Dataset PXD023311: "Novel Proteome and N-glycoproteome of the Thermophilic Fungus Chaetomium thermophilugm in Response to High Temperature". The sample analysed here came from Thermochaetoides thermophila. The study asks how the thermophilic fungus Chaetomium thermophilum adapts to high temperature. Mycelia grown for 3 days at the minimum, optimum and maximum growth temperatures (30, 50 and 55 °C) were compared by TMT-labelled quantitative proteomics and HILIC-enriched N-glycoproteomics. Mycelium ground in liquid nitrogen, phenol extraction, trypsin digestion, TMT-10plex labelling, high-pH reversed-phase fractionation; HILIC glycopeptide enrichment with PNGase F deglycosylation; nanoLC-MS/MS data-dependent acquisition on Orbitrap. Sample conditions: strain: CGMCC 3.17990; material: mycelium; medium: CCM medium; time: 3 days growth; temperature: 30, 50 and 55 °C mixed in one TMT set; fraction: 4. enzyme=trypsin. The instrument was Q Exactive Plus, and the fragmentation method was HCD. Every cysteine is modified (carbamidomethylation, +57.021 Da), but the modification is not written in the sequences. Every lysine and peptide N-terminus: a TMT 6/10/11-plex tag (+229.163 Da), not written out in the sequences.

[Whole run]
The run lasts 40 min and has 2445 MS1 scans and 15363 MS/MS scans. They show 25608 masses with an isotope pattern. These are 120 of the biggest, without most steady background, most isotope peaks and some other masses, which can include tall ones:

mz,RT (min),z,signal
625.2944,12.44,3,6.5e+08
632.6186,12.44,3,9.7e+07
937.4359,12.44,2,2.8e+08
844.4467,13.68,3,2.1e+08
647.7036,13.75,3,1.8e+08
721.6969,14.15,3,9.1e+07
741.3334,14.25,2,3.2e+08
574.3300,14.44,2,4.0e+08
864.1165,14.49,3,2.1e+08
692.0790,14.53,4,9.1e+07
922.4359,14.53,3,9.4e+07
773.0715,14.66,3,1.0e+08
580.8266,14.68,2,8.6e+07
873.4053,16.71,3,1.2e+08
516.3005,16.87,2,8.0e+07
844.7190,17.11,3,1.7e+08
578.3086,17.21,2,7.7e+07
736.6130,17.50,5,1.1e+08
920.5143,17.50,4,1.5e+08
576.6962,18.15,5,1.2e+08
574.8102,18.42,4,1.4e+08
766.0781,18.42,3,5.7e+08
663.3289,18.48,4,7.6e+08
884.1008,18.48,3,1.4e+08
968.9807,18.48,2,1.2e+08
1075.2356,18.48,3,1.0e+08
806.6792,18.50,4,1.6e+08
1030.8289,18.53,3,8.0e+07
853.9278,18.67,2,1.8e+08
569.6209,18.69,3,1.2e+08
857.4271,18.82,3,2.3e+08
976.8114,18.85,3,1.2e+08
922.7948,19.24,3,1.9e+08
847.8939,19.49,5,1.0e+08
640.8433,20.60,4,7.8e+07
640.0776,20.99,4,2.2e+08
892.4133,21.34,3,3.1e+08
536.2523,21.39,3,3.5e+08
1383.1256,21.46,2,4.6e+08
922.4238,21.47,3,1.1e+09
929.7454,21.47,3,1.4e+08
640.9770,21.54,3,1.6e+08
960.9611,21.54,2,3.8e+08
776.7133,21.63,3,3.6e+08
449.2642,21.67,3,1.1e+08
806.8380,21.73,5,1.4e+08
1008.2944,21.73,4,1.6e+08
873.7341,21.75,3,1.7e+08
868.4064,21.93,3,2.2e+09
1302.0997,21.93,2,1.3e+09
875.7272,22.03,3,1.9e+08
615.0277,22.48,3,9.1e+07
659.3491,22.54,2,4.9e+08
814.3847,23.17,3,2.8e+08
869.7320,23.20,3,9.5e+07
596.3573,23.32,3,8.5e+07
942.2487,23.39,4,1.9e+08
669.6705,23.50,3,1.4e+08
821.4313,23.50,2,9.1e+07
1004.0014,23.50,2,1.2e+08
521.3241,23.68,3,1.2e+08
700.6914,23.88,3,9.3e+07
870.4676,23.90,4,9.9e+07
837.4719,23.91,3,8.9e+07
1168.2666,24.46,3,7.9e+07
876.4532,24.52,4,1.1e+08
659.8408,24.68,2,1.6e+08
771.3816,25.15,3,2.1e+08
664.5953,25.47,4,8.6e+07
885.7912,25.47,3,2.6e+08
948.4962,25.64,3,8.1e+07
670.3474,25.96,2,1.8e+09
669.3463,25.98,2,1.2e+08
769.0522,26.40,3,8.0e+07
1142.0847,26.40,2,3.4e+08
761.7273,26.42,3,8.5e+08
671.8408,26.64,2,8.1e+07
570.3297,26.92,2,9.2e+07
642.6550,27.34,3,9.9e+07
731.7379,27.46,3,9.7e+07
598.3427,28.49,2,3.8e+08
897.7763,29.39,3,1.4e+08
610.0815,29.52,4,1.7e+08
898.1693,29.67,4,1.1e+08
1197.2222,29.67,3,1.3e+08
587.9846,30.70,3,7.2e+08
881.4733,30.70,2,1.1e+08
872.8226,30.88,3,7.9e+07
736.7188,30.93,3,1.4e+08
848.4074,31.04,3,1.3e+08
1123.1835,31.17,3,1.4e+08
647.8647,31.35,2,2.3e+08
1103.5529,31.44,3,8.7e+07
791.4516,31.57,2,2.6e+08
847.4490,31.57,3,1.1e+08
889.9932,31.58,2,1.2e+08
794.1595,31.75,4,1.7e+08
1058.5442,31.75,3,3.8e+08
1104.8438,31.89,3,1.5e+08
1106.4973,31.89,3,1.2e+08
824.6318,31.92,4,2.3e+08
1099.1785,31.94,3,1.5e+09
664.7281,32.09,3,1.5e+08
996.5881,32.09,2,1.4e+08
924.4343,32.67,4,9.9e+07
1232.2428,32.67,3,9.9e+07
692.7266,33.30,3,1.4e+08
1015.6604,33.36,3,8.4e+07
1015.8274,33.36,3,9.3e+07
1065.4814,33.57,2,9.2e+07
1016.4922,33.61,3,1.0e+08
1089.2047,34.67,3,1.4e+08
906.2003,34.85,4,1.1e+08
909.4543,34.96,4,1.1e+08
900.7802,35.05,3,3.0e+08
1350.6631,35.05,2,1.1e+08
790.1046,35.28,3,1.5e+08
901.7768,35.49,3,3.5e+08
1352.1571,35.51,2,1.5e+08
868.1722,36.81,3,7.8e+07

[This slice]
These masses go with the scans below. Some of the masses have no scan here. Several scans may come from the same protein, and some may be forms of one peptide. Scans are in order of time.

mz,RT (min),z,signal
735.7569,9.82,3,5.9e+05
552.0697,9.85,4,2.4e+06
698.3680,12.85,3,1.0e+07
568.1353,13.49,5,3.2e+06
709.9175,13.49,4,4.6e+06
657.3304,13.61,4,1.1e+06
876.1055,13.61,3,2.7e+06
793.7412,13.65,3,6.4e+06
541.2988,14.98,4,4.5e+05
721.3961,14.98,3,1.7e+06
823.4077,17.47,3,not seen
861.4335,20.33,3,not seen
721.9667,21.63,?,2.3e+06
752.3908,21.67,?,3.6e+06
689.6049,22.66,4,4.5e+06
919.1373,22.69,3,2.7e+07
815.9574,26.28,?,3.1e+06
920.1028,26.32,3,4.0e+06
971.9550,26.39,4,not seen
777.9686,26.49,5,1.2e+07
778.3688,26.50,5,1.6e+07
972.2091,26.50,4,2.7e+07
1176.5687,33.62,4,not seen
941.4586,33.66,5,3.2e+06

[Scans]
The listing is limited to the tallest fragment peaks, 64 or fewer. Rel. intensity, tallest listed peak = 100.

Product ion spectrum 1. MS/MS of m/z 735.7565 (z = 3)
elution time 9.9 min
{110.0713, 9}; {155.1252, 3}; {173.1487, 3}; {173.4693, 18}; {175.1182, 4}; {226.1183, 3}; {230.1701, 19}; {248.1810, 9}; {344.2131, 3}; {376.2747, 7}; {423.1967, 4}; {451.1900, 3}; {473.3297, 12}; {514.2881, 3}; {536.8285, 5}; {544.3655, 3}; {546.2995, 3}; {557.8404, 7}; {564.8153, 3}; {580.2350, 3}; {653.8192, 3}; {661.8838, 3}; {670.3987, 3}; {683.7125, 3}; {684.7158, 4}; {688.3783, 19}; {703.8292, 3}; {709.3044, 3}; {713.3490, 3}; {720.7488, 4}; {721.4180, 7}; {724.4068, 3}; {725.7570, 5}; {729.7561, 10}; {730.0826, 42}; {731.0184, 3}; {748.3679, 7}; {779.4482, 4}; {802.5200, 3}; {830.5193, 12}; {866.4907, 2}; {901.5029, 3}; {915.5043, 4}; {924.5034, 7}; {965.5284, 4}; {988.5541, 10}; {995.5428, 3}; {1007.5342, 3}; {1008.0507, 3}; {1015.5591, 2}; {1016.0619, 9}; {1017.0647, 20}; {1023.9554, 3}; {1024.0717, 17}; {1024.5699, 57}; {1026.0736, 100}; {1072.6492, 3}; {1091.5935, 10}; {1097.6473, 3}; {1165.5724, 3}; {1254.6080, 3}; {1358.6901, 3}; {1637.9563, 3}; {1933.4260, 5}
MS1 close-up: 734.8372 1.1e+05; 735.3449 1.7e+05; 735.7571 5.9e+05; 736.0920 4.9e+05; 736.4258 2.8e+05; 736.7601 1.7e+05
Top hit: NKEQRPQSASGSTK
How sure: 90%
Peaks accounted for: [(730.08, "precursor-NH3 3+"), (688.38, "y11 2+"), (230.17, "whole tag"), (830.52, "b3"), (1091.59, "y9"), (729.76, "precursor-H2O 3+"), (376.27, "y1"), (557.84, "b5 2+"), (779.45, "y6"), (915.50, "b13 2+"), (1097.65, "b5-NH3"), (661.88, "b7-NH3 2+"), (802.52, "a3"), (670.40, "b7 2+"), (344.21, "b1"), (546.30, "y9 2+"), (866.49, "y7")]

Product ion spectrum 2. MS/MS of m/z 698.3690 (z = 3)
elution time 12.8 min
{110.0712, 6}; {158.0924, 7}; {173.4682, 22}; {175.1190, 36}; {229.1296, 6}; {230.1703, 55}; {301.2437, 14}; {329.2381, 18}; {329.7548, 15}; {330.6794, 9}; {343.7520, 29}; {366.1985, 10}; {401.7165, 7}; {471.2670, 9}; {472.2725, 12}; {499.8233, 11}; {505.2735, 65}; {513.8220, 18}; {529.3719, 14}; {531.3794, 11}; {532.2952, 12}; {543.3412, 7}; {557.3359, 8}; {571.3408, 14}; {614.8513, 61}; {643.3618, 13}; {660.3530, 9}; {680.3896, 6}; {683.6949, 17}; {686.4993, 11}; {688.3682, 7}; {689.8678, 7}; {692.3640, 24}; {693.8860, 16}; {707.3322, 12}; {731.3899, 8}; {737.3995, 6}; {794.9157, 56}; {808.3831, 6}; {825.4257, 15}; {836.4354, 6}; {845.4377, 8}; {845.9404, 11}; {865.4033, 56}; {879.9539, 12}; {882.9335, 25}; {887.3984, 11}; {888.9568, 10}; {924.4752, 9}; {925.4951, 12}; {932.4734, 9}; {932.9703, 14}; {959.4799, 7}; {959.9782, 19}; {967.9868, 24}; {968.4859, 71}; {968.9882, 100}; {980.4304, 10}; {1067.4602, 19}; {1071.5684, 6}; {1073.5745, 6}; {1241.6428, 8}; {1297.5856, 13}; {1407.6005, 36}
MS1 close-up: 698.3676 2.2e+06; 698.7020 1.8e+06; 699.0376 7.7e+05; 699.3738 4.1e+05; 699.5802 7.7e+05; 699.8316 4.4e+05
Top hit: VKPGGESDGTSDTSAAR
How sure: 99%
Peaks accounted for: [(505.27, "y5"), (614.85, "b8 2+"), (865.40, "y9"), (794.92, "b12 2+"), (230.17, "whole tag"), (1407.60, "y15"), (175.12, "y1"), (343.75, "b2 2+"), (882.93, "y16 2+"), (692.36, "precursor-H2O 3+"), (1067.46, "y11"), (513.82, "b6 2+"), (329.24, "b1"), (693.89, "b10 2+"), (301.24, "a1"), (643.36, "b9 2+"), (707.33, "y7"), (879.95, "b14-H2O 2+"), (686.50, "b2"), (845.94, "b13 2+ iso1"), (888.96, "b14 2+"), (980.43, "y10"), (924.48, "b15 2+"), (557.34, "b7 2+"), (845.44, "b13 2+"), (158.09, "y1-NH3"), (229.13, "y2-NH3"), (808.38, "y8"), (737.40, "b11 2+"), (836.44, "b13-H2O 2+")]

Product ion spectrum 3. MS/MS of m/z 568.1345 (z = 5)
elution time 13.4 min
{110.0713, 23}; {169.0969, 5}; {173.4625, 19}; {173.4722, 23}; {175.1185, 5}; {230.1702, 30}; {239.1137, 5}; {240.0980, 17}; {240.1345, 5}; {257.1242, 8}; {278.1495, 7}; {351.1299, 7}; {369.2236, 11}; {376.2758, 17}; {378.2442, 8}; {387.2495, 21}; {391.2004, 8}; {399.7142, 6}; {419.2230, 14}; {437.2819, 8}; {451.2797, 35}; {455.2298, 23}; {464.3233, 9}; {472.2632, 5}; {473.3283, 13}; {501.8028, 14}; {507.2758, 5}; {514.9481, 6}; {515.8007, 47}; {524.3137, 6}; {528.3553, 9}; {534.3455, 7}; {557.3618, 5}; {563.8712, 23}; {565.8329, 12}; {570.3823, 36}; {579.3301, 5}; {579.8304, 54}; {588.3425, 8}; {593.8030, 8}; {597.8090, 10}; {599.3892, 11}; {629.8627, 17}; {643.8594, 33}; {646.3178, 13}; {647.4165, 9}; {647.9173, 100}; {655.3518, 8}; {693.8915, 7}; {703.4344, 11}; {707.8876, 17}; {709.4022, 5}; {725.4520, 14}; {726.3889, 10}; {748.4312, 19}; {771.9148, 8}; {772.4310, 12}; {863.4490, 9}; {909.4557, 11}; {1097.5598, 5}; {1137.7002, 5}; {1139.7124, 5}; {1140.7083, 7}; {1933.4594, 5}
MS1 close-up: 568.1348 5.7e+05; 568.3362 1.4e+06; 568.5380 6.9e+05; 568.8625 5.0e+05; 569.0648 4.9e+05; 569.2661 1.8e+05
Top hit: EGKQEQQQQPAAQKPPK
How sure: 99%
Peaks accounted for: [(647.92, "y8 2+"), (579.83, "b6 2+"), (515.80, "b5 2+"), (570.38, "y3"), (451.28, "b4 2+"), (643.86, "b7 2+"), (230.17, "whole tag"), (563.87, "y6 2+"), (387.25, "b3 2+"), (376.28, "y1"), (707.89, "b8 2+"), (725.45, "internal PAAQK"), (473.33, "y2"), (703.43, "y9-NH3 2+"), (599.39, "y7 2+"), (464.32, "y4 2+"), (528.36, "y5 2+"), (378.24, "b3-H2O 2+"), (771.91, "b9 2+"), (257.12, "internal QQ"), (240.13, "internal PAA"), (557.36, "internal AQK"), (169.10, "internal PA")]

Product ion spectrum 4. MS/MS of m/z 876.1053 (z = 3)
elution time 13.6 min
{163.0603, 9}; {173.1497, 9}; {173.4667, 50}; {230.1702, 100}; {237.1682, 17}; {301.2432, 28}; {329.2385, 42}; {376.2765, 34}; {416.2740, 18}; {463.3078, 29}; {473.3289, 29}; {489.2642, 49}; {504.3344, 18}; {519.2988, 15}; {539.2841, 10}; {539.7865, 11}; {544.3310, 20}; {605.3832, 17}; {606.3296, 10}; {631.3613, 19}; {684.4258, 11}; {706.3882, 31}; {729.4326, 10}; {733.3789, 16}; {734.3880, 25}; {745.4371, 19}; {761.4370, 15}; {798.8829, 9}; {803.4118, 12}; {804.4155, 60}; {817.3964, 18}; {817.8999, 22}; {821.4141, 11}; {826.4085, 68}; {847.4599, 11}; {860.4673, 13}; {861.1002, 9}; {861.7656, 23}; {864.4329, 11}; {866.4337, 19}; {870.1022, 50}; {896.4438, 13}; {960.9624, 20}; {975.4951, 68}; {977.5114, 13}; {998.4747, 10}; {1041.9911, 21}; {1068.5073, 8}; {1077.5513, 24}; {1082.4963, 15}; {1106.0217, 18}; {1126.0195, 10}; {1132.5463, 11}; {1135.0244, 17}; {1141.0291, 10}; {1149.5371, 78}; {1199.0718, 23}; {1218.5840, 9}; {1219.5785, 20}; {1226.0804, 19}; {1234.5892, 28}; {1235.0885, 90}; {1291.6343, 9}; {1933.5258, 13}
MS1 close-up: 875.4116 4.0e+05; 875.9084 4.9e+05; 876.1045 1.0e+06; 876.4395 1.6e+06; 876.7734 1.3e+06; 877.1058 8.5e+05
Top hit: VSGASTQDQSTVSGDRDNESK
How sure: 99%
Peaks accounted for: [(230.17, "whole tag"), (1149.54, "y20 2+"), (975.50, "b8"), (826.41, "y13 2+"), (870.10, "precursor-H2O 3+"), (489.26, "y6 2+"), (329.24, "b1"), (376.28, "y1"), (706.39, "y4"), (463.31, "y2"), (301.24, "a1"), (817.90, "y13-NH3 2+"), (1041.99, "y17 2+"), (1219.58, "y9-NH3"), (544.33, "b4"), (960.96, "b17 2+"), (631.36, "b5"), (416.27, "b2"), (817.40, "y13-H2O 2+"), (1106.02, "y19 2+"), (1082.50, "b19 2+"), (860.47, "b7"), (803.41, "y5-H2O"), (821.41, "y5"), (1132.55, "y8-NH3"), (1126.02, "b20 2+"), (998.47, "y16 2+"), (1141.03, "y20-NH3 2+"), (1218.58, "y9-H2O"), (1291.63, "b11"), (1068.51, "y18-H2O 2+")]

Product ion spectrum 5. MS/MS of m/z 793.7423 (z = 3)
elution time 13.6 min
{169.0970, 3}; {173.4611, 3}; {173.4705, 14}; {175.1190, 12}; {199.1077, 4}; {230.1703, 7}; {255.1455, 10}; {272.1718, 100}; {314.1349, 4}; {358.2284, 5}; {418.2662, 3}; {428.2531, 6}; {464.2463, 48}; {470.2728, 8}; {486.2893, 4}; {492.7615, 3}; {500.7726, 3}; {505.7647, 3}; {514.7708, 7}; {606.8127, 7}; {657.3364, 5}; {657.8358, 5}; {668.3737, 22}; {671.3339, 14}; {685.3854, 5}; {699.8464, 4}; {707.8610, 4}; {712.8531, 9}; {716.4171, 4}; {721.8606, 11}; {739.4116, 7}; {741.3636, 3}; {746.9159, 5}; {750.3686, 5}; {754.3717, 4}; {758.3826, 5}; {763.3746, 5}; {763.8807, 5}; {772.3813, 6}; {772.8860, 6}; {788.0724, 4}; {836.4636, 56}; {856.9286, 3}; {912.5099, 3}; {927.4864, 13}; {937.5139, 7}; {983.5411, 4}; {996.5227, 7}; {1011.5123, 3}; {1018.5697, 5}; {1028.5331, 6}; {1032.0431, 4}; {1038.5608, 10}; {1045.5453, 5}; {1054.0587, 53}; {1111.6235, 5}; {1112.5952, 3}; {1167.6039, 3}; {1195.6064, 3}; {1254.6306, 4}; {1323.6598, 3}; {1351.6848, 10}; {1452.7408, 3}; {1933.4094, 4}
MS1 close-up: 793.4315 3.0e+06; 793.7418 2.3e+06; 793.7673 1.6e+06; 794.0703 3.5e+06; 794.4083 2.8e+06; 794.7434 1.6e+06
Top hit: RGPTGNDTPSETTPAPTPTPR
How sure: 99%
Peaks accounted for: [(272.17, "y2"), (836.46, "y8"), (464.25, "b7 2+"), (668.37, "y6"), (671.33, "b11 2+"), (927.49, "b7"), (175.12, "y1"), (721.86, "b12 2+"), (255.15, "y2-NH3"), (1038.56, "y10"), (1351.68, "y13"), (712.85, "b12-H2O 2+"), (470.27, "y4"), (937.51, "y9"), (230.17, "whole tag"), (514.77, "b8 2+"), (606.81, "b10 2+"), (739.41, "y7"), (1028.53, "b8"), (772.89, "b13 2+ iso1"), (772.38, "b13 2+"), (763.88, "b13-H2O 2+ iso1"), (763.37, "b13-H2O 2+"), (199.11, "internal PT"), (1254.63, "y12"), (788.07, "precursor-NH3 3+"), (314.13, "internal DTP"), (505.76, "b8-H2O 2+"), (1011.51, "b8-NH3"), (169.10, "internal PA"), (1323.66, "b11-H2O"), (1167.60, "y11"), (1452.74, "y14")]

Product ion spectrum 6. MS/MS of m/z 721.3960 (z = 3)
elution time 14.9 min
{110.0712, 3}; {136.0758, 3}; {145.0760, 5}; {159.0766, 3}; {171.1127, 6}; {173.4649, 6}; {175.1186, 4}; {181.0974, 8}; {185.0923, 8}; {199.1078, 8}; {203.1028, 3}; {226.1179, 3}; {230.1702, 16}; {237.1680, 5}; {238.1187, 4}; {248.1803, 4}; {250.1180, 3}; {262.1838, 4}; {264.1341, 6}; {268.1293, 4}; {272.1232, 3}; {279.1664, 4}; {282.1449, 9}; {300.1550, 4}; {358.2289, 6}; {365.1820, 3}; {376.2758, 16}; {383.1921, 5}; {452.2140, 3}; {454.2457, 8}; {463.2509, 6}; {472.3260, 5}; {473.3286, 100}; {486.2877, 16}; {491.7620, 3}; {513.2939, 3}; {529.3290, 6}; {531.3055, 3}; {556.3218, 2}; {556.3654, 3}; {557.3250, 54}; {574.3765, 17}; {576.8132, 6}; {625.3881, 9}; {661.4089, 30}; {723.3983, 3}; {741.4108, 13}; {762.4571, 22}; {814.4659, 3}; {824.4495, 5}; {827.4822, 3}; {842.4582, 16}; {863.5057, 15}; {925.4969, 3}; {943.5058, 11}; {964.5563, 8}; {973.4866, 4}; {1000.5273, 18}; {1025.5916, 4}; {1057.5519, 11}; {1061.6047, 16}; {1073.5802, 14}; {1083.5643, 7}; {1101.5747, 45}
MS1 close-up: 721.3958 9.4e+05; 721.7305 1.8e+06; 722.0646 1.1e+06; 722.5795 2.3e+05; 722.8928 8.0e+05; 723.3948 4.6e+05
Top hit: QQAPSTTGTPTTTSTPK
How sure: 99%
Peaks accounted for: [(473.33, "y2"), (557.33, "b3"), (1101.57, "b9"), (661.41, "y4"), (762.46, "y5"), (1000.53, "b8"), (574.38, "y3"), (1061.60, "y8"), (486.29, "b2"), (230.17, "whole tag"), (376.28, "y1"), (842.46, "b6"), (863.51, "y6"), (1073.58, "a9"), (741.41, "b5"), (943.51, "b7"), (282.14, "internal TPT-H2O"), (185.09, "internal PS"), (964.56, "y7"), (199.11, "internal TP"), (181.10, "internal TP-H2O"), (1083.56, "b9-H2O"), (529.33, "a3"), (171.11, "internal TP-CO"), (358.23, "b1"), (824.45, "b6-H2O"), (237.17, "y2 2+"), (300.16, "internal TPT"), (814.47, "a6"), (203.10, "internal TT"), (925.50, "b7-H2O"), (723.40, "b5-H2O"), (159.08, "internal TG"), (531.31, "y8 2+"), (556.37, "y3-H2O")]

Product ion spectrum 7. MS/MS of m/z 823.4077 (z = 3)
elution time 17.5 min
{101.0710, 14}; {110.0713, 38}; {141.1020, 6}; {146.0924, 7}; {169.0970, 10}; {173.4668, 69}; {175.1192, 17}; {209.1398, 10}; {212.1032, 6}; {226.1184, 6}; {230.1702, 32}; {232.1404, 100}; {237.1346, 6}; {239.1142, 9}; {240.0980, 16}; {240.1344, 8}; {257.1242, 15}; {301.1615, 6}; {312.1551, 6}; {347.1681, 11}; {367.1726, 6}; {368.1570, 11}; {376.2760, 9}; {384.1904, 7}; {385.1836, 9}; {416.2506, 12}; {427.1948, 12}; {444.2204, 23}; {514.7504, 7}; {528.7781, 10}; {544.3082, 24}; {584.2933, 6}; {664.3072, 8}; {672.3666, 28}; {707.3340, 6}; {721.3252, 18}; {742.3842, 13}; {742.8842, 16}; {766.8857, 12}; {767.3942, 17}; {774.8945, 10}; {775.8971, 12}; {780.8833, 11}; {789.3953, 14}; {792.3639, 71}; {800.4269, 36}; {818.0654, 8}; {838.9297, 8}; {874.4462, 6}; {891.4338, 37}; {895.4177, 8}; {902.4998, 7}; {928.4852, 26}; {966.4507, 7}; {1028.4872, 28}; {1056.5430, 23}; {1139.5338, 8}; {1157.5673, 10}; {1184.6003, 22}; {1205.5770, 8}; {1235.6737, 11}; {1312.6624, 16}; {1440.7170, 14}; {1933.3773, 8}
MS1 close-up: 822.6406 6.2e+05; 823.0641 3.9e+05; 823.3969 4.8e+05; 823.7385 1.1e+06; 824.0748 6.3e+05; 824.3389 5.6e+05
Top hit: WQQQQQQQQHVAGGYPN[Deamidated]GR
How sure: 99%
Peaks accounted for: [(232.14, "y2"), (792.36, "y8"), (110.07, "immonium H"), (891.43, "y9"), (800.43, "b4"), (230.17, "whole tag"), (672.37, "b3"), (1028.49, "y10"), (928.49, "b5"), (544.31, "b2"), (444.22, "y4"), (1056.54, "b6"), (1184.60, "b7"), (721.33, "y7"), (175.12, "y1"), (1312.66, "b8"), (257.12, "internal QQ"), (101.07, "immonium Q"), (1440.72, "b9"), (789.40, "b10 2+"), (427.19, "y4-NH3"), (416.25, "b1"), (780.88, "b10-NH3 2+"), (347.17, "y3"), (209.14, "internal HV-CO"), (385.18, "internal QQQ"), (838.93, "b11 2+"), (1139.53, "y11-NH3"), (664.31, "y6"), (514.75, "y10 2+"), (874.45, "b12 2+"), (237.13, "internal HV")]

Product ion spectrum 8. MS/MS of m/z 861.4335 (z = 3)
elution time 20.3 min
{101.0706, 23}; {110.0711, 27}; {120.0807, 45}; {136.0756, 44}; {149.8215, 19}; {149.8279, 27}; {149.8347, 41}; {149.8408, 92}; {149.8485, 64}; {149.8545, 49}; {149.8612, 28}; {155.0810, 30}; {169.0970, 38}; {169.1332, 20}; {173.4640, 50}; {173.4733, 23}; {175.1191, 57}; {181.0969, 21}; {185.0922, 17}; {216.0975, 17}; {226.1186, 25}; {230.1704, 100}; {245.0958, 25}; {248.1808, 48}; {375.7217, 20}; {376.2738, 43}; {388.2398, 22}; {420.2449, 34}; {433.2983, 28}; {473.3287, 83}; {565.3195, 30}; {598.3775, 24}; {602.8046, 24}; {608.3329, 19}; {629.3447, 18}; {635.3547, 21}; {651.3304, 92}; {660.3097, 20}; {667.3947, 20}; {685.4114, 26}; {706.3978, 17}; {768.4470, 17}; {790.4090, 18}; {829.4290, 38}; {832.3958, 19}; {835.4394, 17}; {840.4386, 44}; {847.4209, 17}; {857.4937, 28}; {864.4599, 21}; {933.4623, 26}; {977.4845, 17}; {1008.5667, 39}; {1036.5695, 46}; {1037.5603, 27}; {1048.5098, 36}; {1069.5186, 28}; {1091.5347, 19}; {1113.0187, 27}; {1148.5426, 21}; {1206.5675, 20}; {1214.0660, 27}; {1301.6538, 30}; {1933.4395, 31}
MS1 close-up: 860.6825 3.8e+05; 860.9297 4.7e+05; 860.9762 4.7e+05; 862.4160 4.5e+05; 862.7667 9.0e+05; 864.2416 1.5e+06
Top hit: TPNSPGGPVPM[Oxidation]PPAGDSAASDGK picked at isotope +1
How sure: 90%
Peaks accounted for: [(230.17, "whole tag"), (651.33, "y12 2+"), (1036.57, "b9"), (840.44, "b7"), (376.27, "y1"), (1008.57, "a9"), (1301.65, "y12"), (433.30, "y2"), (602.80, "y11 2+"), (635.35, "y4"), (864.46, "y7"), (629.34, "b4"), (706.40, "y5")]

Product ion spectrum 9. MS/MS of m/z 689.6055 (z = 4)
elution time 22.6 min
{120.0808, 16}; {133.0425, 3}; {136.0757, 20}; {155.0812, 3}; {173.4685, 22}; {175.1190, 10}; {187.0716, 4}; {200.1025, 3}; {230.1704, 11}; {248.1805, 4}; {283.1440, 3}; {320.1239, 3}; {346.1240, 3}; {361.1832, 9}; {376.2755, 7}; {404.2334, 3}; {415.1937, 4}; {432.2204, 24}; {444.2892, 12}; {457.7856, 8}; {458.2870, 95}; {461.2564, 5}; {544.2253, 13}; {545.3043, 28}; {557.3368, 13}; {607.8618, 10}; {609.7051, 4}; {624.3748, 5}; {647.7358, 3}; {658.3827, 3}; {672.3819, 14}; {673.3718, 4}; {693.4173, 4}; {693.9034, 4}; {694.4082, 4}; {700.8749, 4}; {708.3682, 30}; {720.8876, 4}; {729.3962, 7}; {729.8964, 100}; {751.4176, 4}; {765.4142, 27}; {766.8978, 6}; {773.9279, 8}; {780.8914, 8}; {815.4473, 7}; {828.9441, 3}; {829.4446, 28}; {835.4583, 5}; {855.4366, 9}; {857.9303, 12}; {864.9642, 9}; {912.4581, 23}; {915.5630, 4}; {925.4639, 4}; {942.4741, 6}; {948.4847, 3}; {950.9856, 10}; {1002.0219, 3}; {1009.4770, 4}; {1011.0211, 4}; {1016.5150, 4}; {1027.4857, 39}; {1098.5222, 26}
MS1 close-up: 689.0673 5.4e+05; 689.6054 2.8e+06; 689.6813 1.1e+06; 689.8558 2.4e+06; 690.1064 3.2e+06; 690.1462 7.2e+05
Top hit: SSGPKPTTEDAQAN[Deamidated]GFYIAGER
How sure: 99%
Peaks accounted for: [(729.90, "b10 2+"), (458.29, "b5 2+"), (1027.49, "y9"), (708.37, "y6"), (829.44, "b12 2+"), (545.30, "y5"), (765.41, "b11 2+"), (1098.52, "y10"), (432.22, "y4"), (912.46, "y8"), (136.08, "immonium Y"), (120.08, "immonium F"), (672.38, "b9 2+"), (544.23, "internal PTTED"), (557.34, "b7 2+"), (230.17, "whole tag"), (175.12, "y1"), (607.86, "b8 2+"), (950.99, "b15 2+"), (855.44, "y7"), (864.96, "b13 2+"), (361.18, "y3"), (942.47, "b15-NH3 2+"), (461.26, "b3"), (915.56, "b5"), (720.89, "b10-H2O 2+"), (1009.48, "y9-H2O"), (415.19, "y4-NH3"), (187.07, "internal DA"), (200.10, "internal AQ"), (320.12, "internal N[Deamidated]GF"), (155.08, "internal GP"), (404.23, "b2"), (346.12, "internal TED")]

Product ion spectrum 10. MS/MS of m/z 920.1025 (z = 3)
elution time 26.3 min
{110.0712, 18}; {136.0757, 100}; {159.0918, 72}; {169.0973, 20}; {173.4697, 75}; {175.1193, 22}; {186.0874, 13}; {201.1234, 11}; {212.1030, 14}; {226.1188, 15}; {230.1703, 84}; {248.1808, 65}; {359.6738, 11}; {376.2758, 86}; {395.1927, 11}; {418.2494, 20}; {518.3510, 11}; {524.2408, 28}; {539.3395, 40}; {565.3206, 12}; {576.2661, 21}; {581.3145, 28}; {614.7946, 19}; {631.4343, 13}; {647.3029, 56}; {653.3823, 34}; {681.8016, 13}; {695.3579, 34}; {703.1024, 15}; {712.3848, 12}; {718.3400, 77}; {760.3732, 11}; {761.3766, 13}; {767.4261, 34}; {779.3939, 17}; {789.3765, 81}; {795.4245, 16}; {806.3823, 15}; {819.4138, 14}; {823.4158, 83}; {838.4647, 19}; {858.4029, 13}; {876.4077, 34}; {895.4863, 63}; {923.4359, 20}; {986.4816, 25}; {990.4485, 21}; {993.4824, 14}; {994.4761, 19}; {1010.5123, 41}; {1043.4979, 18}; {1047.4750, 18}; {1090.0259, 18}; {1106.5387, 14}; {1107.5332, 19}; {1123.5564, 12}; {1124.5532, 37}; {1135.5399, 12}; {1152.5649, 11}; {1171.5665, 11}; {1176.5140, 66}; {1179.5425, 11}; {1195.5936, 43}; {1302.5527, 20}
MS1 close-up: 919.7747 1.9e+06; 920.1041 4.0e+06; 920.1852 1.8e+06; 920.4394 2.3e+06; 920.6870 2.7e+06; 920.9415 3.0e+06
Top hit: DCAAAASNGEWSIANN[Deamidated]GANNYK picked at isotope +1
How sure: 90%
Peaks accounted for: [(136.08, "immonium Y"), (376.28, "y1"), (230.17, "whole tag"), (789.38, "b6"), (718.34, "b5"), (159.09, "immonium W"), (1176.51, "b10"), (895.49, "y6"), (647.30, "b4"), (1195.59, "y9"), (1010.51, "y7"), (539.34, "y2"), (1124.55, "y8"), (876.41, "b7"), (653.38, "y3"), (767.43, "y4"), (990.45, "b8"), (576.27, "b3"), (1107.53, "y8-NH3"), (838.46, "y5"), (1047.48, "b9"), (993.48, "y7-NH3"), (186.09, "internal AN"), (858.40, "b7-H2O"), (201.12, "internal SI")]

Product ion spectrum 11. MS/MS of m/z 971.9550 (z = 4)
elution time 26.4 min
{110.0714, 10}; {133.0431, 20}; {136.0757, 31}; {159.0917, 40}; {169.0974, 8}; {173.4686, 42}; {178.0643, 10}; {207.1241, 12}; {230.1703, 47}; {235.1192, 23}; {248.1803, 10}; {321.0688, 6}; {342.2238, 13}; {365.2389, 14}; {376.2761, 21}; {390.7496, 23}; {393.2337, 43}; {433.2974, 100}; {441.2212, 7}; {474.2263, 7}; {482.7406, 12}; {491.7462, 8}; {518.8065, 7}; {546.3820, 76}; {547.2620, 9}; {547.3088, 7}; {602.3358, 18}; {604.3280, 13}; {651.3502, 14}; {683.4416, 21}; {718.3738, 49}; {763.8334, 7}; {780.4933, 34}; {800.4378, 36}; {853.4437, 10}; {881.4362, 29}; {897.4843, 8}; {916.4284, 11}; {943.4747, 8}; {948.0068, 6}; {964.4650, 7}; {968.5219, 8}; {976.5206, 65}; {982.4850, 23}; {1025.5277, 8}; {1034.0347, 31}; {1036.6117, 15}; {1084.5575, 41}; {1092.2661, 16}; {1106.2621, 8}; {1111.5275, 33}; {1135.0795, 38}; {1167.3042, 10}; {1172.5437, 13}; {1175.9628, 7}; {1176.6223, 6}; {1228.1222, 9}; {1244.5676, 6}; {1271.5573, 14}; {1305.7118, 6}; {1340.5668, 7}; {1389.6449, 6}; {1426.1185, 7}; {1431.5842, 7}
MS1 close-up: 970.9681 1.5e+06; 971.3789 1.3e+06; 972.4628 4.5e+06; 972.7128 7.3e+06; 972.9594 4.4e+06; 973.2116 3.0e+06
Top hit: YPGGNYTECCWTTNGTGQFRPGDAANPHIGK
How sure: 90%
Peaks accounted for: [(433.30, "y2"), (546.38, "y3"), (976.52, "y17 2+"), (718.37, "b5"), (230.17, "whole tag"), (393.23, "b1"), (159.09, "immonium W"), (780.49, "y5"), (1111.53, "b8"), (136.08, "immonium Y"), (881.44, "b6"), (235.12, "internal PH"), (390.75, "y5 2+"), (982.49, "b7"), (683.44, "y4"), (376.28, "y1"), (133.04, "immonium C(cam)"), (1036.61, "y8"), (651.35, "y17 3+"), (365.24, "a1"), (1271.56, "b9"), (342.22, "y4 2+"), (604.33, "b4"), (207.12, "internal PH-CO"), (853.44, "a6"), (110.07, "immonium H"), (897.48, "y15 2+"), (547.31, "b3"), (964.47, "b7-H2O"), (1431.58, "b10"), (518.81, "y8 2+"), (948.01, "y16 2+"), (321.07, "internal CC"), (1305.71, "y11")]

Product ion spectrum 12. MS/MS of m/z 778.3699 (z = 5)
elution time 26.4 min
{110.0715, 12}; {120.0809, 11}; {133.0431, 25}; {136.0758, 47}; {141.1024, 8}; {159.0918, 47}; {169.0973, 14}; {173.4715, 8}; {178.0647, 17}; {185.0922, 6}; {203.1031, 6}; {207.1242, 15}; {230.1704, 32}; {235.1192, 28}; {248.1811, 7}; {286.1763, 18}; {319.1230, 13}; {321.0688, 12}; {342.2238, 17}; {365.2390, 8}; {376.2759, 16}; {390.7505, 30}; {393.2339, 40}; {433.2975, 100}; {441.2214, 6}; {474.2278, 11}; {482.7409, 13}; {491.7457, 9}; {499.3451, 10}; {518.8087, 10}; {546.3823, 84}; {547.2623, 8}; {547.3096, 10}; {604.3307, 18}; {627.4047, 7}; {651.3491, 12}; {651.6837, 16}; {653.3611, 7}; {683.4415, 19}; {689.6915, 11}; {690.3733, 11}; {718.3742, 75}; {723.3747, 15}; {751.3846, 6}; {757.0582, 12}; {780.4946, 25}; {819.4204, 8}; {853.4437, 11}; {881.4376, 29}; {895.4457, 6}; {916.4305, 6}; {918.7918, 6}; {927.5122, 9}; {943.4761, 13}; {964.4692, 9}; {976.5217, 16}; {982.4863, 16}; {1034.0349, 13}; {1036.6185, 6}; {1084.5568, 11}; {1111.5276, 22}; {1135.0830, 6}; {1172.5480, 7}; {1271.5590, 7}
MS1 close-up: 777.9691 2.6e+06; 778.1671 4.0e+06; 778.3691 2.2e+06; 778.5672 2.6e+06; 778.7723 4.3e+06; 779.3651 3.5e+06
Top hit: YPGGNYTECCWTTN[Deamidated]GTGQFRPGDAANPHIGK picked at isotope +2
How sure: 90%
Peaks accounted for: [(433.30, "y2"), (546.38, "y3"), (718.37, "b5"), (159.09, "immonium W"), (136.08, "immonium Y"), (393.23, "b1"), (230.17, "whole tag"), (390.75, "y5 2+"), (881.44, "b6"), (235.12, "internal PH"), (133.04, "immonium C(cam)"), (780.49, "y5"), (1111.53, "b8"), (683.44, "y4"), (604.33, "b4"), (342.22, "y4 2+"), (976.52, "y17 2+"), (651.68, "y17 3+ iso1"), (982.49, "b7"), (376.28, "y1"), (723.37, "y19 3+"), (207.12, "internal PH-CO"), (1034.03, "y18 2+"), (757.06, "y20 3+"), (321.07, "internal CC"), (651.35, "y17 3+"), (110.07, "immonium H"), (120.08, "immonium F"), (689.69, "y18 3+"), (853.44, "a6"), (1084.56, "y19 2+"), (547.31, "b3"), (518.81, "y8 2+"), (964.47, "b7-H2O"), (365.24, "a1"), (653.36, "y11 2+"), (1271.56, "b9"), (1135.08, "y20 2+"), (1036.62, "y8"), (185.09, "internal TT-H2O"), (203.10, "internal TT")]

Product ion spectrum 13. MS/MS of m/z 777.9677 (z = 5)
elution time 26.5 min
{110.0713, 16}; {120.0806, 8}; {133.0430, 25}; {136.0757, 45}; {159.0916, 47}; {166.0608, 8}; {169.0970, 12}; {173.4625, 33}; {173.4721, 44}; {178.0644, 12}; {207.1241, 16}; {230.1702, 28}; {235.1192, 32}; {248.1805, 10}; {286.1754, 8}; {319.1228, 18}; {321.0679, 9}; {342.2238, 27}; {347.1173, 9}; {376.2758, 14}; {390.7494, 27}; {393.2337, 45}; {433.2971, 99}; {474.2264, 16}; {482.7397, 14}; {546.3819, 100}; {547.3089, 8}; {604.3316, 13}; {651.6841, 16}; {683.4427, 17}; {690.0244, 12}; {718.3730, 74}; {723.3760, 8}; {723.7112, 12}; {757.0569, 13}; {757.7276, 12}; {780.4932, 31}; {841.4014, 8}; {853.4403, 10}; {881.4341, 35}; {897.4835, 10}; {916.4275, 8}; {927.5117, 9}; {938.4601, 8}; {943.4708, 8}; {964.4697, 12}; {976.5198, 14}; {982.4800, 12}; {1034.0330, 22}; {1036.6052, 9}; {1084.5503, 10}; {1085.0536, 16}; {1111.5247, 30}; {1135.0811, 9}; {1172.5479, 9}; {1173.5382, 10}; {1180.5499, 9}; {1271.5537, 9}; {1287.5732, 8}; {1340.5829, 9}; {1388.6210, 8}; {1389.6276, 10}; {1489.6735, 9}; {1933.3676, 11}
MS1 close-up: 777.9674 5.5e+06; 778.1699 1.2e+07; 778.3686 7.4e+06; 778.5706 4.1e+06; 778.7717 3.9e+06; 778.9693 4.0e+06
Compared with scan 11, this peptide measures about 1.01 Da heavier. Shared peaks include scan 11's y3, y4, y4 2+, y5, y5 2+, y8, y15 2+ and y17 2+.
Top hit: YPGGNYTECCWTTN[Deamidated]GTGQFRPGDAANPHIGK
How sure: 90%
Peaks accounted for: [(546.38, "y3"), (433.30, "y2"), (718.37, "b5"), (159.09, "immonium W"), (136.08, "immonium Y"), (393.23, "b1"), (881.43, "b6"), (235.12, "internal PH"), (780.49, "y5"), (1111.52, "b8"), (230.17, "whole tag"), (390.75, "y5 2+"), (342.22, "y4 2+"), (133.04, "immonium C(cam)"), (1034.03, "y18 2+"), (319.12, "internal CW-CO"), (683.44, "y4"), (207.12, "internal PH-CO"), (110.07, "immonium H"), (1085.05, "y19 2+ iso1"), (376.28, "y1"), (976.52, "y17 2+"), (604.33, "b4"), (757.06, "y20 3+"), (723.71, "y19 3+ iso1"), (964.47, "b7-H2O"), (982.48, "b7"), (853.44, "a6"), (1084.55, "y19 2+"), (897.48, "y15 2+"), (347.12, "internal CW"), (1271.55, "b9"), (1036.61, "y8"), (321.07, "internal CC"), (1135.08, "y20 2+"), (547.31, "b3"), (723.38, "y19 3+"), (120.08, "immonium F")]

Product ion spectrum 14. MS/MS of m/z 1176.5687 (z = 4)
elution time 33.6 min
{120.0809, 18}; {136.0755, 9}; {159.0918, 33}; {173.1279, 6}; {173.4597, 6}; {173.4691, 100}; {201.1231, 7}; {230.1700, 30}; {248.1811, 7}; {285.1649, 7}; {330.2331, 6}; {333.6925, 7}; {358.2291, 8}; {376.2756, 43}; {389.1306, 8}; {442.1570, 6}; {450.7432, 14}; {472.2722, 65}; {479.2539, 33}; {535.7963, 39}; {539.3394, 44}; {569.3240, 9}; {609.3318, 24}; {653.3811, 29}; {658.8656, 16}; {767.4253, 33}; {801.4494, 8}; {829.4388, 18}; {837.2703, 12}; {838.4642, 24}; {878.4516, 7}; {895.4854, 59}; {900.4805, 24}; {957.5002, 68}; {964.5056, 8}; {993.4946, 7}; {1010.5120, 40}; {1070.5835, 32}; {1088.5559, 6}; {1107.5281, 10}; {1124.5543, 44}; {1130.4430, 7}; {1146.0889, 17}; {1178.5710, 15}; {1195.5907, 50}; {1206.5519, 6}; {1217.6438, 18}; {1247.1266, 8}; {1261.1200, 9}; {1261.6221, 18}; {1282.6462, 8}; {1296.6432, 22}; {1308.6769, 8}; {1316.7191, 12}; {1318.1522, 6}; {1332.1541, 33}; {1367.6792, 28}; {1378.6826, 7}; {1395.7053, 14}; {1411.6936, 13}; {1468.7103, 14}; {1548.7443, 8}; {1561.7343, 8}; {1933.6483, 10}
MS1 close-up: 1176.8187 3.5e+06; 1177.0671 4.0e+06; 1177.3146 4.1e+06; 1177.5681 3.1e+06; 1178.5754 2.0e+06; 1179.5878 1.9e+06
Top hit: GANPPYAGIFVVYDLPDRDCAAAASN[Deamidated]GEWSIANN[Deamidated]GANNYK
How sure: 90%
Peaks accounted for: [(957.50, "b8"), (472.27, "b3"), (895.49, "y6"), (1195.59, "y9"), (1124.55, "y8"), (539.34, "y2"), (376.28, "y1"), (1010.51, "y7"), (159.09, "immonium W"), (767.43, "y4"), (1332.15, "b23 2+"), (1070.58, "b9"), (230.17, "whole tag"), (653.38, "y3"), (1367.68, "b24 2+"), (838.46, "y5"), (900.48, "b7"), (1296.64, "b22 2+"), (1217.64, "b10"), (1261.62, "b21 2+ iso1"), (829.44, "b6"), (120.08, "immonium F"), (1178.57, "y9-NH3"), (1468.71, "b26 2+"), (1395.71, "y11"), (1316.72, "b11"), (1107.53, "y8-NH3"), (136.08, "immonium Y"), (1261.12, "b21 2+"), (569.32, "b4"), (1561.73, "b28 2+"), (389.13, "internal SN[Deamidated]GE"), (801.45, "a6"), (1308.68, "y10"), (358.23, "b2"), (878.45, "y6-NH3"), (201.12, "internal SI"), (1378.68, "y11-NH3"), (173.13, "internal SI-CO"), (330.23, "a2")]

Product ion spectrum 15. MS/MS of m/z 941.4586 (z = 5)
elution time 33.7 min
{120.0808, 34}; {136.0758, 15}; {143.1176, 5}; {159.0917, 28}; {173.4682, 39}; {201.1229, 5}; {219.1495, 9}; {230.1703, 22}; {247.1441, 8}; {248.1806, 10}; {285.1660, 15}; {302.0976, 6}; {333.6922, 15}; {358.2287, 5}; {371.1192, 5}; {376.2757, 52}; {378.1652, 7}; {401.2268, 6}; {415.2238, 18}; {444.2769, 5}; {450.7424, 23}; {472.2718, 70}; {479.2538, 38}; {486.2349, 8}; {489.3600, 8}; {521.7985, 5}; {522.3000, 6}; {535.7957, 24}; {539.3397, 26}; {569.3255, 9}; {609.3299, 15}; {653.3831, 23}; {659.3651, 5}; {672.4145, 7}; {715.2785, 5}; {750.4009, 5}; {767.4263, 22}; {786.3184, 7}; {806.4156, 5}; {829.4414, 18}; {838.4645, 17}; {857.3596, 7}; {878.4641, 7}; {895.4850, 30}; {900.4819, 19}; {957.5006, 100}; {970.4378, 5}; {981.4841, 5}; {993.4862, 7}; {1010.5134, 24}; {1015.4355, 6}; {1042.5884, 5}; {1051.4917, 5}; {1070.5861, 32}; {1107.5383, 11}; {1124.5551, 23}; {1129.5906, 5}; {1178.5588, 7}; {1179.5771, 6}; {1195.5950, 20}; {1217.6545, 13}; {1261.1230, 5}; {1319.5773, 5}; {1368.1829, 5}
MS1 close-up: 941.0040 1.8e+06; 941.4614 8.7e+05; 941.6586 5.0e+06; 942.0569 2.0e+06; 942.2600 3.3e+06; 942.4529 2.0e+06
Top hit: GANPPYAGIFVVYDLPDRDCAAAASN[Deamidated]GEWSIANN[Deamidated]GANNYK
How sure: 45%
Competing matches: GANPPYAGIFVVYDLPDRDCAAAASNGEWSIANN[Deamidated]GANNYK picked at isotope +1 - 25%
Fragments explained for the first candidate: [(957.50, "b8"), (472.27, "b3"), (376.28, "y1"), (120.08, "immonium F"), (1070.59, "b9"), (895.49, "y6"), (159.09, "immonium W"), (539.34, "y2"), (1010.51, "y7"), (653.38, "y3"), (1124.56, "y8"), (767.43, "y4"), (230.17, "whole tag"), (1195.60, "y9"), (900.48, "b7"), (829.44, "b6"), (838.46, "y5"), (136.08, "immonium Y"), (1217.65, "b10"), (1107.54, "y8-NH3"), (219.15, "internal FV-CO"), (569.33, "b4"), (486.23, "internal PPYAG"), (247.14, "internal FV"), (878.46, "y6-NH3"), (993.49, "y7-NH3"), (1178.56, "y9-NH3"), (378.17, "internal VYD"), (302.10, "internal N[Deamidated]GE"), (750.40, "y4-NH3"), (201.12, "internal SI"), (358.23, "b2"), (1042.59, "a9"), (1261.12, "b21 2+"), (444.28, "a3")]

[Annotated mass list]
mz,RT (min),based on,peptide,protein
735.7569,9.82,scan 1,NKEQRPQSASGSTK,FCP1 homology domain-containing protein (G0SCE0)
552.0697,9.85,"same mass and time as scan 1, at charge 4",NKEQRPQSASGSTK,FCP1 homology domain-containing protein (G0SCE0)
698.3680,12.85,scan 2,VKPGGESDGTSDTSAAR,Glucanase (G0SD43)
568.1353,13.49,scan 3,EGKQEQQQQPAAQKPPK,tRNA ligase (G0S6G2)
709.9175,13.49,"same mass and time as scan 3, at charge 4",EGKQEQQQQPAAQKPPK,tRNA ligase (G0S6G2)
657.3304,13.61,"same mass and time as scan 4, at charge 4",VSGASTQDQSTVSGDRDNESK,FCP1 homology domain-containing protein (G0SCE0)
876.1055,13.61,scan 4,VSGASTQDQSTVSGDRDNESK,FCP1 homology domain-containing protein (G0SCE0)
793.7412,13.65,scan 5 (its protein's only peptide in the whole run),RGPTGNDTPSETTPAPTPTPR,Phospholipid:diacylglycerol acyltransferase-like protein (G0SAZ8) (rests on one peptide)
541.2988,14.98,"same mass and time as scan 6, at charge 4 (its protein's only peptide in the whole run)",QQAPSTTGTPTTTSTPK,Uncharacterized protein (G0S682) (rests on one peptide)
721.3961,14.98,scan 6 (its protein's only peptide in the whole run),QQAPSTTGTPTTTSTPK,Uncharacterized protein (G0S682) (rests on one peptide)
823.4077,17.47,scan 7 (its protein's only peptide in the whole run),WQQQQQQQQHVAGGYPN[Deamidated]GR,Eliminates the production of nonsense-containing-like protein (G0SE91) (rests on one peptide)
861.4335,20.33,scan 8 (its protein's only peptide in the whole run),TPNSPGGPVPM[Oxidation]PPAGDSAASDGK picked at isotope +1,Methionine aminopeptidase (G0S2M9) (rests on one peptide)
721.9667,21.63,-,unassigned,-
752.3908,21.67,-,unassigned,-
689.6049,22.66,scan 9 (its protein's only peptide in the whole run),SSGPKPTTEDAQAN[Deamidated]GFYIAGER,Profilin (G0S593) (rests on one peptide)
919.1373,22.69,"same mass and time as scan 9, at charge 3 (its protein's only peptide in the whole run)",SSGPKPTTEDAQAN[Deamidated]GFYIAGER,Profilin (G0S593) (rests on one peptide)
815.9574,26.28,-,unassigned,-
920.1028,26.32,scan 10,DCAAAASNGEWSIANN[Deamidated]GANNYK picked at isotope +1,Glucanase (G0SD43)
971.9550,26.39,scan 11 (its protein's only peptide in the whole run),YPGGNYTECCWTTNGTGQFRPGDAANPHIGK,ATP phosphoribosyltransferase (G0S4W7) (rests on one peptide)
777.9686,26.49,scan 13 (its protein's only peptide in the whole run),YPGGNYTECCWTTN[Deamidated]GTGQFRPGDAANPHIGK,ATP phosphoribosyltransferase (G0S4W7) (rests on one peptide)
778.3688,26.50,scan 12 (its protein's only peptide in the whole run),YPGGNYTECCWTTN[Deamidated]GTGQFRPGDAANPHIGK picked at isotope +2,ATP phosphoribosyltransferase (G0S4W7) (rests on one peptide)
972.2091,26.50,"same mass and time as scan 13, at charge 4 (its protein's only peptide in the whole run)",YPGGNYTECCWTTN[Deamidated]GTGQFRPGDAANPHIGK,ATP phosphoribosyltransferase (G0S4W7) (rests on one peptide)
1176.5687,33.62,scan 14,GANPPYAGIFVVYDLPDRDCAAAASN[Deamidated]GEWSIANN[Deamidated]GANNYK,Glucanase (G0SD43)
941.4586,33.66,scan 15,GANPPYAGIFVVYDLPDRDCAAAASN[Deamidated]GEWSIANN[Deamidated]GANNYK (only a guess),"Glucanase (G0SD43), if the peptide is right"

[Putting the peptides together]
- Scans 1 and 4: 2 peptides of FCP1 homology domain-containing protein (CTHT_0056880, G0SCE0, Chaetomium thermophilum). These scans cover residues 4-17 and 177-197 of its 496 residues.
- Scans 2, 10 and 14: 3 peptides of Glucanase (CTHT_0050750, G0SD43, Chaetomium thermophilum). These scans cover residues 188-227 and 424-440 of its 476 residues. Scan 15 may belong here too.